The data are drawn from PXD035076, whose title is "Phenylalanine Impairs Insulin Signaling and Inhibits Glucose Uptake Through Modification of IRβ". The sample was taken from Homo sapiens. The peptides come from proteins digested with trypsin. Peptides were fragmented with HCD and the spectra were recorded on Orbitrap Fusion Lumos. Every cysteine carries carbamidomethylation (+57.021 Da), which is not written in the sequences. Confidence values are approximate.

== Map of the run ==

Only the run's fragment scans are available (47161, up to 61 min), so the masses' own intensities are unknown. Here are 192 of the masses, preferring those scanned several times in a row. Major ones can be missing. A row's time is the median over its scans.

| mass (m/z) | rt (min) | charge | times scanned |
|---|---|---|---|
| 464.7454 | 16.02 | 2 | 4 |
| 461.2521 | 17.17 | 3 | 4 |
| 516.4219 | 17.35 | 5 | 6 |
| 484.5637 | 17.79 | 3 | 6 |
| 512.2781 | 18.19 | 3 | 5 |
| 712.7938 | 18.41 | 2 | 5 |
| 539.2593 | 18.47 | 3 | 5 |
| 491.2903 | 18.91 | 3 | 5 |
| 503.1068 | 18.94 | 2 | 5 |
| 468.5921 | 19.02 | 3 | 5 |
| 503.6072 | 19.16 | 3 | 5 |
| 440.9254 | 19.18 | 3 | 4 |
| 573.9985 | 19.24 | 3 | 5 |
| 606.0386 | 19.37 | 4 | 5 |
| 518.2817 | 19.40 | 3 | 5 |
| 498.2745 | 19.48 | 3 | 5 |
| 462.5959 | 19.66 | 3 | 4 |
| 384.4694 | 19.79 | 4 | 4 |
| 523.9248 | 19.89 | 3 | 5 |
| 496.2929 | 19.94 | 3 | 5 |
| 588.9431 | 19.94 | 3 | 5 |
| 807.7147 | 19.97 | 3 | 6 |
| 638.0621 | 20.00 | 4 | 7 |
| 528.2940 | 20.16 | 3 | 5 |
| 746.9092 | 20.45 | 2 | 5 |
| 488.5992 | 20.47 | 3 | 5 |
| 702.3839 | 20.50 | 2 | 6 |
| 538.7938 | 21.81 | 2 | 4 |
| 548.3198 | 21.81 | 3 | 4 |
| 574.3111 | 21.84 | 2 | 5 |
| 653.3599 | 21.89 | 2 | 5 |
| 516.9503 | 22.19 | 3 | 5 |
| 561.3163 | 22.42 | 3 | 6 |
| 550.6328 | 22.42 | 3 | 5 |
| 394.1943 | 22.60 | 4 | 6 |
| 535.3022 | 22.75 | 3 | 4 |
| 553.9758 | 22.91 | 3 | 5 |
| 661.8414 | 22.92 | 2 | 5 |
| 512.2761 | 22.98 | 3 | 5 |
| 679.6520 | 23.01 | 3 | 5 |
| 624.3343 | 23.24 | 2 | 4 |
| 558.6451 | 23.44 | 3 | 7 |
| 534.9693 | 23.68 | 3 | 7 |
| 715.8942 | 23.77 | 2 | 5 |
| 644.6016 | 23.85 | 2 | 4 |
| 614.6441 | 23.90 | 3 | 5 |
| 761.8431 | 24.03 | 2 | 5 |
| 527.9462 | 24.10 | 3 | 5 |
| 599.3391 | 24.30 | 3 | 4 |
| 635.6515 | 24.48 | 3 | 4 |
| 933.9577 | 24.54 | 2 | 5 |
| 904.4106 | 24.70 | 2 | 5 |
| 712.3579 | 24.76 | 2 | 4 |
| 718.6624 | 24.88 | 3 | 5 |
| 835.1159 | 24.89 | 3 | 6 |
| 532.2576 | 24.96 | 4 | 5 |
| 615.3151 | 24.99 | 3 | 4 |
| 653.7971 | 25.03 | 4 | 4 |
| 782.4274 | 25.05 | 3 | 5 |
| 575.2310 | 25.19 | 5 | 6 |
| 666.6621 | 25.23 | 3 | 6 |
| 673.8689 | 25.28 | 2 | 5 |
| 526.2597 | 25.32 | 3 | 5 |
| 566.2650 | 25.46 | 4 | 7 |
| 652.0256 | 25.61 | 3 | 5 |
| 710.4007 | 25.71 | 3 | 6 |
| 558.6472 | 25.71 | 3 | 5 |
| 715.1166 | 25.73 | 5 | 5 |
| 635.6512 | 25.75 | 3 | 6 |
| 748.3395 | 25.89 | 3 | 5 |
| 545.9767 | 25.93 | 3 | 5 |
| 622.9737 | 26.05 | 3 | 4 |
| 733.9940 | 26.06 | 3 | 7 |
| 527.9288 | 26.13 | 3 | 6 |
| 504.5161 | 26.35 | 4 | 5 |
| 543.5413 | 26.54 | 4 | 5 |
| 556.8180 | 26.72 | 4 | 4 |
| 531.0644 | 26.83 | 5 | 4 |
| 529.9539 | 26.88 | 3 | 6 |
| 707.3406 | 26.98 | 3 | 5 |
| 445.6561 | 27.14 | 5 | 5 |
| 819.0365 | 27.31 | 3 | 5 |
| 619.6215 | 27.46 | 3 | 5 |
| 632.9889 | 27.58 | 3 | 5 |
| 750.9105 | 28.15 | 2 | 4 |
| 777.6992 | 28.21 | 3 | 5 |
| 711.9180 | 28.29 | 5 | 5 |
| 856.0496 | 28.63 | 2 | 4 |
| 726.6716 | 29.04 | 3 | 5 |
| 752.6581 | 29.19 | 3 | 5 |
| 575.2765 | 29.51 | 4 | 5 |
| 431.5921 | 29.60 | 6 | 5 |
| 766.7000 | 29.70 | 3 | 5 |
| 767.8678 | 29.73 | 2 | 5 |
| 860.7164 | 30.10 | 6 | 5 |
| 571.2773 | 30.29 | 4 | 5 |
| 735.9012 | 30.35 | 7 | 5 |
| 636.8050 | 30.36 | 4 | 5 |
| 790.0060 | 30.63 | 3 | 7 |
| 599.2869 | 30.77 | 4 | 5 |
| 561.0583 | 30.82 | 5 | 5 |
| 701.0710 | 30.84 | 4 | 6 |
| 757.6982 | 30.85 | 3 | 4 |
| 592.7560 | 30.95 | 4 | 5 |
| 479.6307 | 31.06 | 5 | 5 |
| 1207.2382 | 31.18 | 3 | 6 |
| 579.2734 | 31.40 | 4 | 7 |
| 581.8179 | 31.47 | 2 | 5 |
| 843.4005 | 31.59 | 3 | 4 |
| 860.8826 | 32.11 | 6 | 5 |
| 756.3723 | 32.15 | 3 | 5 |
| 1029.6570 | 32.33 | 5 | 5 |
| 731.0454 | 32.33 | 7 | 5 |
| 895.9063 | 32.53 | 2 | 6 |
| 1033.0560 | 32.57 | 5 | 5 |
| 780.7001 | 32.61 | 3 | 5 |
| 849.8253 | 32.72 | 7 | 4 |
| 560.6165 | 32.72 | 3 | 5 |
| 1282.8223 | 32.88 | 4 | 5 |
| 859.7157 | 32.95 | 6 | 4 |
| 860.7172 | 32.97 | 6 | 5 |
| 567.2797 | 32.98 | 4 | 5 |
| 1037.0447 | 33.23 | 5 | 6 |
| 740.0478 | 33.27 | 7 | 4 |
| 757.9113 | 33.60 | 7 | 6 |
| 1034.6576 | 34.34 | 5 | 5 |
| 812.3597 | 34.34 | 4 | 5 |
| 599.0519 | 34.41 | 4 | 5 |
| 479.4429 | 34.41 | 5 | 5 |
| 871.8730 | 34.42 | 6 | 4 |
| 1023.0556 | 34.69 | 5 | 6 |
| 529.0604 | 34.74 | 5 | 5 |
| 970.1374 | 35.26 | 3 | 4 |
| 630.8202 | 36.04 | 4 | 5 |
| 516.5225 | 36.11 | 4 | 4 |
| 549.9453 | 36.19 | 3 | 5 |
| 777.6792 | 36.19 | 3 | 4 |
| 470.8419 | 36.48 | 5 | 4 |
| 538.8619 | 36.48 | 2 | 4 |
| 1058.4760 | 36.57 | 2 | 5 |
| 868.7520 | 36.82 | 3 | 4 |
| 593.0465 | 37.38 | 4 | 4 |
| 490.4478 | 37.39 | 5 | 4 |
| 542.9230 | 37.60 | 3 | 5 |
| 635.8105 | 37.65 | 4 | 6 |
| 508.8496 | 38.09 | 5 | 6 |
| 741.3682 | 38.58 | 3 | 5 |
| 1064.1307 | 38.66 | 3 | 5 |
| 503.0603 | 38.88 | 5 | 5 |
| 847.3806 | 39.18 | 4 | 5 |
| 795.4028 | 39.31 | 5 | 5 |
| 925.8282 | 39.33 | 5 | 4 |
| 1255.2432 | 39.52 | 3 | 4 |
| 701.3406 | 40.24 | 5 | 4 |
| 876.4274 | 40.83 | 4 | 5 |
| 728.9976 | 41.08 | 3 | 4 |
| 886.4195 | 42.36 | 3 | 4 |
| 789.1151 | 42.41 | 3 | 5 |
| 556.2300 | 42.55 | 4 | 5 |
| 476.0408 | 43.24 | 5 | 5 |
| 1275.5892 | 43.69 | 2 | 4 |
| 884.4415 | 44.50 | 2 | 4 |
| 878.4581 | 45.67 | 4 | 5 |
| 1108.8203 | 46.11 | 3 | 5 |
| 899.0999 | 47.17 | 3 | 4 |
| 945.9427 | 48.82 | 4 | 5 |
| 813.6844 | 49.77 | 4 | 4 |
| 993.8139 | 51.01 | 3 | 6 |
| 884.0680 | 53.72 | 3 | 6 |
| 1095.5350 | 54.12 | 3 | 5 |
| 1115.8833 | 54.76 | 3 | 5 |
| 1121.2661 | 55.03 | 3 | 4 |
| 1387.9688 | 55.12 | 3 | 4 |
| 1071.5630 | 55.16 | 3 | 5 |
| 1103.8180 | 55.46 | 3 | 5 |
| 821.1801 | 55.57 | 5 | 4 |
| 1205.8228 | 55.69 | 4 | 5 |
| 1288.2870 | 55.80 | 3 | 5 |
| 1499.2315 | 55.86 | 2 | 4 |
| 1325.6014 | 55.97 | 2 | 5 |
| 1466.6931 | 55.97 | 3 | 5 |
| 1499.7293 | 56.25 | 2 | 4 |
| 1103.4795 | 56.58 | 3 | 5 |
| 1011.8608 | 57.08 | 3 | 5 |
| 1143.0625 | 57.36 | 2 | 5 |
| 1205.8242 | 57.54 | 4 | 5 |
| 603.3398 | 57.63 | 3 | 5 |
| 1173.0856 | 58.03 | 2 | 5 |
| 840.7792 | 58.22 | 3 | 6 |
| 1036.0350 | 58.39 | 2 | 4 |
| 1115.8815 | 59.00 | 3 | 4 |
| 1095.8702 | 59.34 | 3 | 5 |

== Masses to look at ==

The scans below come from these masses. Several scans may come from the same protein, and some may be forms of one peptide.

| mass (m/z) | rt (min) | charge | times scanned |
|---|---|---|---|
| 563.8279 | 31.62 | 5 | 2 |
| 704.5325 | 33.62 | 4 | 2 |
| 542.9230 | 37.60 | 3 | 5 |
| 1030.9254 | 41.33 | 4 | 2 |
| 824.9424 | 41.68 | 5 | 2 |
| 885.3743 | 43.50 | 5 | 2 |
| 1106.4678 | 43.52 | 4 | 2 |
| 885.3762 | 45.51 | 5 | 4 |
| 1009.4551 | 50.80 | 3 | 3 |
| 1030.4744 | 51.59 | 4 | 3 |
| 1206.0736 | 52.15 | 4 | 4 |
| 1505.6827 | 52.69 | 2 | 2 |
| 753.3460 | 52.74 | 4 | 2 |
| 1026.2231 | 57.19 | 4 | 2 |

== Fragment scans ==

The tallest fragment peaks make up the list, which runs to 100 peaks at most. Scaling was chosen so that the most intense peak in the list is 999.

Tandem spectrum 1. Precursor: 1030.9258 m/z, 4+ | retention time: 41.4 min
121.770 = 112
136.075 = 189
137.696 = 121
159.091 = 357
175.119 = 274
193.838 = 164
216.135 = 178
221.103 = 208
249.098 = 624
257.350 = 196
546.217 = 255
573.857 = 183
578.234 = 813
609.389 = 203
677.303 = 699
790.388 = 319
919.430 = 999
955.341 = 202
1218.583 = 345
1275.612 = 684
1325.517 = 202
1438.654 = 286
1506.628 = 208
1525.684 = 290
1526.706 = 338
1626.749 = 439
Best candidate: QHMENEMAHYACDCWDAESKTSYGWIEIVGCADR via the M+1 peak
Chance of being right: 0.85
Protein: Glycine--tRNA ligase (GARS1, P41250)
Assigned peaks: 136.075 (immonium Y) | 159.091 (immonium W) | 175.119 (y1) | 216.135 (SK internal) | 249.098 (b2-NH3) | 578.234 (y5) | 677.303 (y6) | 790.388 (y7) | 919.430 (y8) | 1218.583 (y10) | 1275.612 (y11) | 1325.517 (b11-NH3) | 1438.654 (y12) | 1506.628 (y25++) | 1525.684 (y13) | 1626.749 (y14)

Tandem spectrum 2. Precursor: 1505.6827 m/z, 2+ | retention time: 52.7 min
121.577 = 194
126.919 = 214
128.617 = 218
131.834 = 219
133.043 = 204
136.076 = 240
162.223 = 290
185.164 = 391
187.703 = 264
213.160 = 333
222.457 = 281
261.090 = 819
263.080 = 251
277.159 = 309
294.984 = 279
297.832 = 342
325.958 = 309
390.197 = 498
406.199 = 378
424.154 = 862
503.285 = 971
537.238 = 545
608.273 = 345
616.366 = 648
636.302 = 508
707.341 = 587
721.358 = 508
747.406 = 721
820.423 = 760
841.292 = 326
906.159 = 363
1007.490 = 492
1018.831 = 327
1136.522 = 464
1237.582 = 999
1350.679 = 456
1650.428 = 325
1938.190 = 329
Best candidate: LVMEYLAICDECYITEMEMLLNEK
Chance of being right: 0.90
Protein: Glycine--tRNA ligase (GARS1, P41250)
Assigned peaks: 133.043 (immonium C(cam)) | 136.076 (immonium Y) | 185.164 (a2) | 213.160 (b2) | 261.090 (ME internal) | 390.197 (y3) | 406.199 (EYL internal) | 424.154 (MEY internal) | 503.285 (y4) | 537.238 (MEYL internal) | 616.366 (y5) | 636.302 (b5) | 747.406 (y6) | 820.423 (b7) | 1007.490 (y8) | 1136.522 (y9) | 1237.582 (y10) | 1350.679 (y11)

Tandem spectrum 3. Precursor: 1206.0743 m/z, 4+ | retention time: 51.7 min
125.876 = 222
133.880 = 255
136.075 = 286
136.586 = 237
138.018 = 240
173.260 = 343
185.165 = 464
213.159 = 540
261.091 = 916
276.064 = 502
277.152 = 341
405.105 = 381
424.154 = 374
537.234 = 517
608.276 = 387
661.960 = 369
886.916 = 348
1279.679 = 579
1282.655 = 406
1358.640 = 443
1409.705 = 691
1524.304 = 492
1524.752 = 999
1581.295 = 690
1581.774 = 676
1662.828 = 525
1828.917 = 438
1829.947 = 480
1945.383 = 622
Best candidate: LVMEYLAICDECYITEMEMLLNEKGEFTIETEGKTFQ(deam)LTK
Chance of being right: 0.40
Protein: Glycine--tRNA ligase (GARS1, P41250), if the peptide is right
Assigned peaks: 136.075 (immonium Y) | 185.165 (a2) | 213.159 (b2) | 261.091 (ME internal) | 424.154 (MEY internal) | 1279.679 (y22++) | 1282.655 (y11) | 1409.705 (y24++) | 1524.752 (y26++) | 1581.295 (y27++) | 1662.828 (y28++) | 1829.947 (y16)

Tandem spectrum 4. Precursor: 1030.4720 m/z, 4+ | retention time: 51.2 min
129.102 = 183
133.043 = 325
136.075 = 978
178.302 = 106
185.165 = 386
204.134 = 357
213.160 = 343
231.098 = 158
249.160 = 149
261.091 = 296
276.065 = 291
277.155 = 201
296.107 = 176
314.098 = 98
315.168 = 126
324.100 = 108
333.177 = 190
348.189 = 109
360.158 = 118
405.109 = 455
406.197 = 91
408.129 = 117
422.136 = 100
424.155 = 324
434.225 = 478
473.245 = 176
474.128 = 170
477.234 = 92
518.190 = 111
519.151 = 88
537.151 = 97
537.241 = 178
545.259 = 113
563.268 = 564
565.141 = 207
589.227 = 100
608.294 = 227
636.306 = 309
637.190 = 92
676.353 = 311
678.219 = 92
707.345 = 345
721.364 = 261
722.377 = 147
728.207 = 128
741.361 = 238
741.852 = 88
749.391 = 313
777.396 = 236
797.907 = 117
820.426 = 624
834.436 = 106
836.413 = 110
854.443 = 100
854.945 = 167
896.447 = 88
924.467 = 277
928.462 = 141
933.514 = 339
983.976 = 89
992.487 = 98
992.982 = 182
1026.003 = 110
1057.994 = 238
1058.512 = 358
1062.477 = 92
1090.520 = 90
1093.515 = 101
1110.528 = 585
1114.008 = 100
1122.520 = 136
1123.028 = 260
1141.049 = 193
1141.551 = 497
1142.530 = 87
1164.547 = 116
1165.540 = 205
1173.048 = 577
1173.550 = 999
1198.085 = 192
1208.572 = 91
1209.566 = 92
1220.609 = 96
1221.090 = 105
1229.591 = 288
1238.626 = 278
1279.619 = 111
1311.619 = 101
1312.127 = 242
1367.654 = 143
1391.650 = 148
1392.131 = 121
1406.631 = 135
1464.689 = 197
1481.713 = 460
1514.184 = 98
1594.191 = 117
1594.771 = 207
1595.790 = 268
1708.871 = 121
Best candidate: LVMEYLAICDECYITEMEM(ox)LLNEKGEFTIETEGK via the M+1 peak
Chance of being right: 0.85
Competing matches: LVMEYLAICDECYITEM(ox)EMLLNEKGEFTIETEGK via the M+1 peak (0.10)
Protein: Glycine--tRNA ligase (GARS1, P41250)
Assigned peaks (top candidate): 129.102 (y1-H2O) | 133.043 (immonium C(cam)) | 136.075 (immonium Y) | 185.165 (a2) | 204.134 (y2) | 213.160 (b2) | 231.098 (TE internal) | 249.160 (YL-CO internal) | 261.091 (ME internal) | 276.065 (CD internal) | 277.155 (YL internal) | 296.107 (CY-CO internal) | 315.168 (y3-H2O) | 324.100 (CY internal) | 333.177 (y3) | 348.189 (YLA internal) | 360.158 (VME internal) | 405.109 (CDE internal) | 406.197 (EYL internal) | 408.129 (MEM(ox) internal) | 424.155 (MEY internal) | 434.225 (y4) | 473.245 (b4) | 477.234 (EYLA internal) | 518.190 (ICDE internal) | 537.241 (MEYL internal) | 545.259 (y5-H2O) | 563.268 (y5) | 565.141 (CDEC internal) | 636.306 (b5) | 676.353 (y6) | 741.361 (y13++) | 749.391 (b6) | 777.396 (y7) | 797.907 (y14++) | 820.426 (b7) | 854.443 (y15++) | 854.945 (y15++ isotope) | 924.467 (y8) | 933.514 (b8) | 983.976 (y17-NH3++) | 992.487 (y17++) | 992.982 (y17++ isotope) | 1026.003 (y18-CH4SO++) | 1057.994 (y18++) | 1090.520 (y19-CH4SO++) | 1093.515 (y10-NH3) | 1110.528 (y10) | 1114.008 (y19-NH3++) | 1122.520 (y19++) | 1123.028 (y19++ isotope) | 1141.049 (y20-CH4SO++) | 1141.551 (y20-CH4SO++ isotope) | 1164.547 (y20-NH3++) | 1173.048 (y20++) | 1173.550 (y20++ isotope) | 1208.572 (b10) | 1209.566 (b10 isotope) | 1220.609 (y11-H2O) | 1221.090 (y21-NH3++) | 1229.591 (y21++) | 1238.626 (y11) | 1367.654 (y12) | 1464.689 (y13-NH3) | 1481.713 (y13)

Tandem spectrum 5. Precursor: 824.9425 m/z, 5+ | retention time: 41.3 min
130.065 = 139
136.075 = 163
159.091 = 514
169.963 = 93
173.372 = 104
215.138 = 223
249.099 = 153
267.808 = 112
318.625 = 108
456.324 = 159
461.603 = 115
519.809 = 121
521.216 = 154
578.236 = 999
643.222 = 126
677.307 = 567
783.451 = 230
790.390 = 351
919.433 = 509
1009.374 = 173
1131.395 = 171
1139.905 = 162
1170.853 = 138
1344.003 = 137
Best candidate: QHMENEMAHYACDCWDAESKTSYGWIEIVGCADR via the M+1 peak
Chance of being right: 0.60
Protein: Glycine--tRNA ligase (GARS1, P41250), if the peptide is right
Assigned peaks: 136.075 (immonium Y) | 159.091 (immonium W) | 249.099 (b2-NH3) | 521.216 (y4) | 578.236 (y5) | 677.307 (y6) | 790.390 (y7) | 919.433 (y8) | 1131.395 (b18-NH3++) | 1139.905 (b18++)

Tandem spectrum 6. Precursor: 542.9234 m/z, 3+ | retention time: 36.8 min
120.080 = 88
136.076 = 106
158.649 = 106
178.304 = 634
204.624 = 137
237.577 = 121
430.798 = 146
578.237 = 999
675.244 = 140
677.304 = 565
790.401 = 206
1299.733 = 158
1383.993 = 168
Best candidate: TSYGWIEIVGCADR
Chance of being right: 0.60
Protein: Glycine--tRNA ligase (GARS1, P41250), if the peptide is right
Assigned peaks: 136.076 (immonium Y) | 578.237 (y5) | 677.304 (y6) | 790.401 (y7)

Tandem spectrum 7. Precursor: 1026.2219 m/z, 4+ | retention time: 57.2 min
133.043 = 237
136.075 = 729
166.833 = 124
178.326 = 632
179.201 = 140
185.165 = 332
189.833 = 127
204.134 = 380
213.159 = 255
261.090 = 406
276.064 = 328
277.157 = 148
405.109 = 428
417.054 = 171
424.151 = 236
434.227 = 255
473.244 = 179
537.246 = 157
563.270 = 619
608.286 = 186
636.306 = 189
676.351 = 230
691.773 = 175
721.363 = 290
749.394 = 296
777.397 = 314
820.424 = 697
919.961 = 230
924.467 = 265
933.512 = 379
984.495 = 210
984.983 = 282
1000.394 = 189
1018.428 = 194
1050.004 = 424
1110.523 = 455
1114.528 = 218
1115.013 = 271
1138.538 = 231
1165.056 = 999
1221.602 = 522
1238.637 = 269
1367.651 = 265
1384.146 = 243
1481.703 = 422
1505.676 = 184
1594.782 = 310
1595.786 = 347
Relative to scan 2, this peptide measures about 1091.51 Da heavier. Recurring here: scan 2's b2, b5 and b7. Moved by the same mass: that scan's y3 to 1481.703 (y13 here), y4 to 1594.782 (y14 here).
Best candidate: LVMEYLAICDECYITEMEMLLNEKGEFTIETEGK
Chance of being right: 0.99
Protein: Glycine--tRNA ligase (GARS1, P41250)
Assigned peaks: 133.043 (immonium C(cam)) | 136.075 (immonium Y) | 185.165 (a2) | 204.134 (y2) | 213.159 (b2) | 261.090 (ME internal) | 276.064 (CD internal) | 277.157 (YL internal) | 405.109 (CDE internal) | 424.151 (MEY internal) | 434.227 (y4) | 473.244 (b4) | 563.270 (y5) | 636.306 (b5) | 676.351 (y6) | 749.394 (b6) | 777.397 (y7) | 820.424 (b7) | 919.961 (y16++) | 924.467 (y8) | 933.512 (b8) | 984.495 (y17++) | 1050.004 (y18++) | 1110.523 (y10) | 1114.528 (y19++) | 1165.056 (y20++) | 1221.602 (y21++) | 1238.637 (y11) | 1367.651 (y12) | 1481.703 (y13) | 1594.782 (y14) | 1595.786 (y14 isotope)

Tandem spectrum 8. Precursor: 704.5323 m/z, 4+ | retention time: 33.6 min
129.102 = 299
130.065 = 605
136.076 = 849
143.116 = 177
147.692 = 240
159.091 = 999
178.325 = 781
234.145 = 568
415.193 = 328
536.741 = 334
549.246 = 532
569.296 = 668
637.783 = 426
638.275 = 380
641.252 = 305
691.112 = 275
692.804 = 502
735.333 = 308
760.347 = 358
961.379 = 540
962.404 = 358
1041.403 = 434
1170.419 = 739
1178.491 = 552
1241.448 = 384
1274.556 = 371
Best candidate: FRQHMENEMAHYACDCWDAESK
Chance of being right: 0.90
Protein: Glycine--tRNA ligase (GARS1, P41250)
Assigned peaks: 129.102 (y1-H2O) | 136.076 (immonium Y) | 159.091 (immonium W) | 234.145 (y2) | 415.193 (b6++) | 536.741 (b8++) | 549.246 (y5) | 569.296 (b4) | 637.783 (b10++) | 735.333 (y6) | 1170.419 (y9) | 1241.448 (y10) | 1274.556 (b10)

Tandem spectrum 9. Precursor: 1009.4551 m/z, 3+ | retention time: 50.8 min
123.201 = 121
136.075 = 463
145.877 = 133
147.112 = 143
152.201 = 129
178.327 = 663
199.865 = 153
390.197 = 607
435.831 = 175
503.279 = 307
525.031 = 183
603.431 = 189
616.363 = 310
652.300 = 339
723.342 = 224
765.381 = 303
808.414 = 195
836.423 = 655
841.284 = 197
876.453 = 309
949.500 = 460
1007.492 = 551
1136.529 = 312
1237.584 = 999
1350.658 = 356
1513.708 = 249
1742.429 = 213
Relative to scan 2, the neutral mass is about 15.99 Da heavier. The peaks in common include that scan's y3, y4, y5, y8, y9, y10 and y11. Moved by the same mass: that scan's b5 to 652.300, b7 to 836.423.
Best candidate: LVM(ox)EYLAICDECYITEMEMLLNEK
Chance of being right: 0.99
Protein: Glycine--tRNA ligase (GARS1, P41250)
Assigned peaks: 136.075 (immonium Y) | 147.112 (y1) | 390.197 (y3) | 503.279 (y4) | 616.363 (y5) | 652.300 (b5) | 765.381 (b6) | 836.423 (b7) | 876.453 (y7) | 949.500 (b8) | 1007.492 (y8) | 1136.529 (y9) | 1237.584 (y10) | 1350.658 (y11) | 1513.708 (y12)

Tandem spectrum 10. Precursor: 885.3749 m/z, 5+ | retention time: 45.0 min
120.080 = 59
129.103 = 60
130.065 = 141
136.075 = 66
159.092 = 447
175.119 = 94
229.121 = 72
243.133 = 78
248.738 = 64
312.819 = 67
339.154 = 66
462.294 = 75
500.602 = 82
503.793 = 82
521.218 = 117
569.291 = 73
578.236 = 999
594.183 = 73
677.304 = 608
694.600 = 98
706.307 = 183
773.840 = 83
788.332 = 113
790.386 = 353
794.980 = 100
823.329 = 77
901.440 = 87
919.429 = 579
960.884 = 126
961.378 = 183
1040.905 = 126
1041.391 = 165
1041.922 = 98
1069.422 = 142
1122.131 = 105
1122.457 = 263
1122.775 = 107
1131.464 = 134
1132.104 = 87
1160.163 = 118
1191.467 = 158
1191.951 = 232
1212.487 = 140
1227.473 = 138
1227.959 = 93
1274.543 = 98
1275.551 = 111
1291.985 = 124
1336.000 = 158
Best candidate: FRQHMENEMAHYACDCWDAESKTSYGWIEIVGCADR
Chance of being right: 0.90
Protein: Glycine--tRNA ligase (GARS1, P41250)
Assigned peaks: 120.080 (immonium F) | 136.075 (immonium Y) | 159.092 (immonium W) | 175.119 (y1) | 243.133 (IE internal) | 339.154 (y6++) | 521.218 (y4) | 569.291 (b4) | 578.236 (y5) | 677.304 (y6) | 706.307 (b11++) | 790.386 (y7) | 919.429 (y8) | 960.884 (b15++) | 961.378 (b15++ isotope) | 1040.905 (b16++) | 1191.467 (b18++) | 1274.543 (b10) | 1275.551 (b10 isotope)

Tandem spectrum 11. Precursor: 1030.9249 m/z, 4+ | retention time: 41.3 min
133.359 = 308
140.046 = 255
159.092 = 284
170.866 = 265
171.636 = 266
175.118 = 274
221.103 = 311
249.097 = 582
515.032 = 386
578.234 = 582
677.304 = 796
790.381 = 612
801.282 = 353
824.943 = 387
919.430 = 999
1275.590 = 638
Best candidate: QHMENEMAHYACDCWDAESKTSYGWIEIVGCADR via the M+1 peak
Chance of being right: 0.55
Protein: Glycine--tRNA ligase (GARS1, P41250), if the peptide is right
Assigned peaks: 159.092 (immonium W) | 175.118 (y1) | 249.097 (b2-NH3) | 578.234 (y5) | 677.304 (y6) | 790.381 (y7) | 919.430 (y8) | 1275.590 (y11)

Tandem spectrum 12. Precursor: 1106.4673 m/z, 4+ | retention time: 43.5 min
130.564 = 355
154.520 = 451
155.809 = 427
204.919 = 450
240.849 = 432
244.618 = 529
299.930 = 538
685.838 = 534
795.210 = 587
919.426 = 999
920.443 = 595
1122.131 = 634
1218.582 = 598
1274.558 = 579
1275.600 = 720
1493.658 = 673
Best candidate: FRQHMENEMAHYACDCWDAESKTSYGWIEIVGCADR
Chance of being right: 0.60
Protein: Glycine--tRNA ligase (GARS1, P41250), if the peptide is right
Assigned peaks: 919.426 (y8) | 1218.582 (y10) | 1274.558 (b10) | 1275.600 (y11)

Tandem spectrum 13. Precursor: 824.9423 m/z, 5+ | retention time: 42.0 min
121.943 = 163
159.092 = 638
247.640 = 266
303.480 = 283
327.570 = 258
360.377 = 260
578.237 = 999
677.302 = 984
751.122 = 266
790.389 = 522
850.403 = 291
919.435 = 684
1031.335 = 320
Best candidate: QHMENEMAHYACDCWDAESKTSYGWIEIVGCADR via the M+1 peak
Chance of being right: 0.55
Protein: Glycine--tRNA ligase (GARS1, P41250), if the peptide is right
Assigned peaks: 159.092 (immonium W) | 578.237 (y5) | 677.302 (y6) | 790.389 (y7) | 919.435 (y8) | 1031.335 (b16-NH3++)

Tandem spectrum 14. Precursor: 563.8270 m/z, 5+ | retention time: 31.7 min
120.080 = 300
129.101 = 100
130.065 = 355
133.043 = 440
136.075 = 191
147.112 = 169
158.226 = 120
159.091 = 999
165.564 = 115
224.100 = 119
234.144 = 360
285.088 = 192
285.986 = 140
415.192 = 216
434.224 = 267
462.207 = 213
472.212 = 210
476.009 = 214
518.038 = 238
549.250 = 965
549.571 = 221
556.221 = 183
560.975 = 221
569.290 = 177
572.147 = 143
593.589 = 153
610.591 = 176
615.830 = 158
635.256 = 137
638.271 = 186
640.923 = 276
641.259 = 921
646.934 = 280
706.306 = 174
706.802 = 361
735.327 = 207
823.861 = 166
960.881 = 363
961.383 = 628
Same neutral mass as scan 8, at another charge, but 2 min earlier. Shared peaks include that scan's b4, b6++, y2, y5 and y6.
Best candidate: FRQHMENEMAHYACDCWDAESK
Chance of being right: 0.90
Protein: Glycine--tRNA ligase (GARS1, P41250)
Assigned peaks: 120.080 (immonium F) | 129.101 (y1-H2O) | 133.043 (immonium C(cam)) | 136.075 (immonium Y) | 147.112 (y1) | 159.091 (immonium W) | 234.144 (y2) | 415.192 (b6++) | 434.224 (y4) | 472.212 (b7++) | 549.250 (y5) | 569.290 (b4) | 640.923 (b15+++) | 706.306 (b11++) | 735.327 (y6) | 960.881 (b15++) | 961.383 (b15++ isotope)

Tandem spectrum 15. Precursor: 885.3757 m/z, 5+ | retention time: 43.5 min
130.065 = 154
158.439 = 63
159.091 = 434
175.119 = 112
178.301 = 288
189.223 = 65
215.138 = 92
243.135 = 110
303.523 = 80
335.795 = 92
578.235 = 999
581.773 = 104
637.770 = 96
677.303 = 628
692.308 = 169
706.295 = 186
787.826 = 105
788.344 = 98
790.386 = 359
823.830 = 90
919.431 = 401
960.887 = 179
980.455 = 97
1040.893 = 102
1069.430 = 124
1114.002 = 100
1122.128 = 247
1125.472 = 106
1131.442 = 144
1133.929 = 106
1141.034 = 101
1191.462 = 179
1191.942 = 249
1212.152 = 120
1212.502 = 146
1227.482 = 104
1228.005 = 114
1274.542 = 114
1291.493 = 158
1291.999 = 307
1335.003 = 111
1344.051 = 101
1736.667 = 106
The same precursor as scan 10, but 2 min earlier. Shared peaks include that scan's b15++, b16++, b18++, y1, y5, y6, y7 and y8.
Best candidate: FRQHMENEMAHYACDCWDAESKTSYGWIEIVGCADR
Chance of being right: 0.90
Protein: Glycine--tRNA ligase (GARS1, P41250)
Assigned peaks: 159.091 (immonium W) | 175.119 (y1) | 215.138 (IE-CO internal) | 243.135 (IE internal) | 578.235 (y5) | 637.770 (b10++) | 677.303 (y6) | 706.295 (b11++) | 787.826 (b12++) | 790.386 (y7) | 919.431 (y8) | 960.887 (b15++) | 1040.893 (b16++) | 1133.929 (b17++) | 1191.462 (b18++) | 1274.542 (b10) | 1291.493 (b20++) | 1291.999 (b20++ isotope) | 1335.003 (b21++)

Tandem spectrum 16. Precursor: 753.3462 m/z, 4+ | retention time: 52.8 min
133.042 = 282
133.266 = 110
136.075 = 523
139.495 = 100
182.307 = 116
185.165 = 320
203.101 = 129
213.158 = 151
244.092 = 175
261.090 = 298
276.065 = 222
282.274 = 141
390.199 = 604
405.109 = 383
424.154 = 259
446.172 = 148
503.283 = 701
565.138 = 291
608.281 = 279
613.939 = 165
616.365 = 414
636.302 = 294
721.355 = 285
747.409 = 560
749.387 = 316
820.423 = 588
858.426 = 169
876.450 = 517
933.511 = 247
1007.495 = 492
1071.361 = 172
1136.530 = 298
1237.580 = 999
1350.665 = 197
Same neutral mass as scan 2, in a different charge state and at about the same time. The peaks in common include scan 2's y3, y4, y5, y6, y8, y9, y10 and y11.
Best candidate: LVMEYLAICDECYITEMEMLLNEK
Chance of being right: 0.99
Protein: Glycine--tRNA ligase (GARS1, P41250)
Assigned peaks: 133.042 (immonium C(cam)) | 136.075 (immonium Y) | 185.165 (a2) | 213.158 (b2) | 244.092 (NE internal) | 261.090 (ME internal) | 276.065 (CD internal) | 390.199 (y3) | 405.109 (CDE internal) | 424.154 (MEY internal) | 503.283 (y4) | 565.138 (CDEC internal) | 616.365 (y5) | 636.302 (b5) | 747.409 (y6) | 749.387 (b6) | 820.423 (b7) | 858.426 (y7-H2O) | 876.450 (y7) | 933.511 (b8) | 1007.495 (y8) | 1136.530 (y9) | 1237.580 (y10) | 1350.665 (y11)

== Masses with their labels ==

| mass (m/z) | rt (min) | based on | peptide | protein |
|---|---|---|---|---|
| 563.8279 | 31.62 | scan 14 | FRQHMENEMAHYACDCWDAESK | GARS1 |
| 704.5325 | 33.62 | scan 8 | FRQHMENEMAHYACDCWDAESK | GARS1 |
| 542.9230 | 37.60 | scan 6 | TSYGWIEIVGCADR (uncertain) | GARS1, if the peptide is right |
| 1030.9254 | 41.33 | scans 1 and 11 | QHMENEMAHYACDCWDAESKTSYGWIEIVGCADR via the M+1 peak | GARS1 |
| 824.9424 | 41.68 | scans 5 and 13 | QHMENEMAHYACDCWDAESKTSYGWIEIVGCADR via the M+1 peak (uncertain) | GARS1, if the peptide is right |
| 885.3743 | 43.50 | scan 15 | FRQHMENEMAHYACDCWDAESKTSYGWIEIVGCADR | GARS1 |
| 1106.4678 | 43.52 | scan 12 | FRQHMENEMAHYACDCWDAESKTSYGWIEIVGCADR (uncertain) | GARS1, if the peptide is right |
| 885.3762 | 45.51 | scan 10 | FRQHMENEMAHYACDCWDAESKTSYGWIEIVGCADR | GARS1 |
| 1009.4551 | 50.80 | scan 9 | LVM(ox)EYLAICDECYITEMEMLLNEK | GARS1 |
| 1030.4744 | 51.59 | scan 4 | LVMEYLAICDECYITEMEM(ox)LLNEKGEFTIETEGK via the M+1 peak (site uncertain) | GARS1 |
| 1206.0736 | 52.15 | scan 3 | LVMEYLAICDECYITEMEMLLNEKGEFTIETEGKTFQ(deam)LTK (only a guess) | GARS1, if the peptide is right |
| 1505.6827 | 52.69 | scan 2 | LVMEYLAICDECYITEMEMLLNEK | GARS1 |
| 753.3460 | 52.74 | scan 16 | LVMEYLAICDECYITEMEMLLNEK | GARS1 |
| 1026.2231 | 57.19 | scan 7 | LVMEYLAICDECYITEMEMLLNEKGEFTIETEGK | GARS1 |

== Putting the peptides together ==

- Scans 1, 2, 4, 7, 8, 9, 10, 14, 15 and 16: 5 peptides of Glycine--tRNA ligase (GARS1, P41250). These scans cover residues 429-464 and 514-547 of its 739 residues. Scans 3, 5, 6, 11, 12 and 13 may belong here too.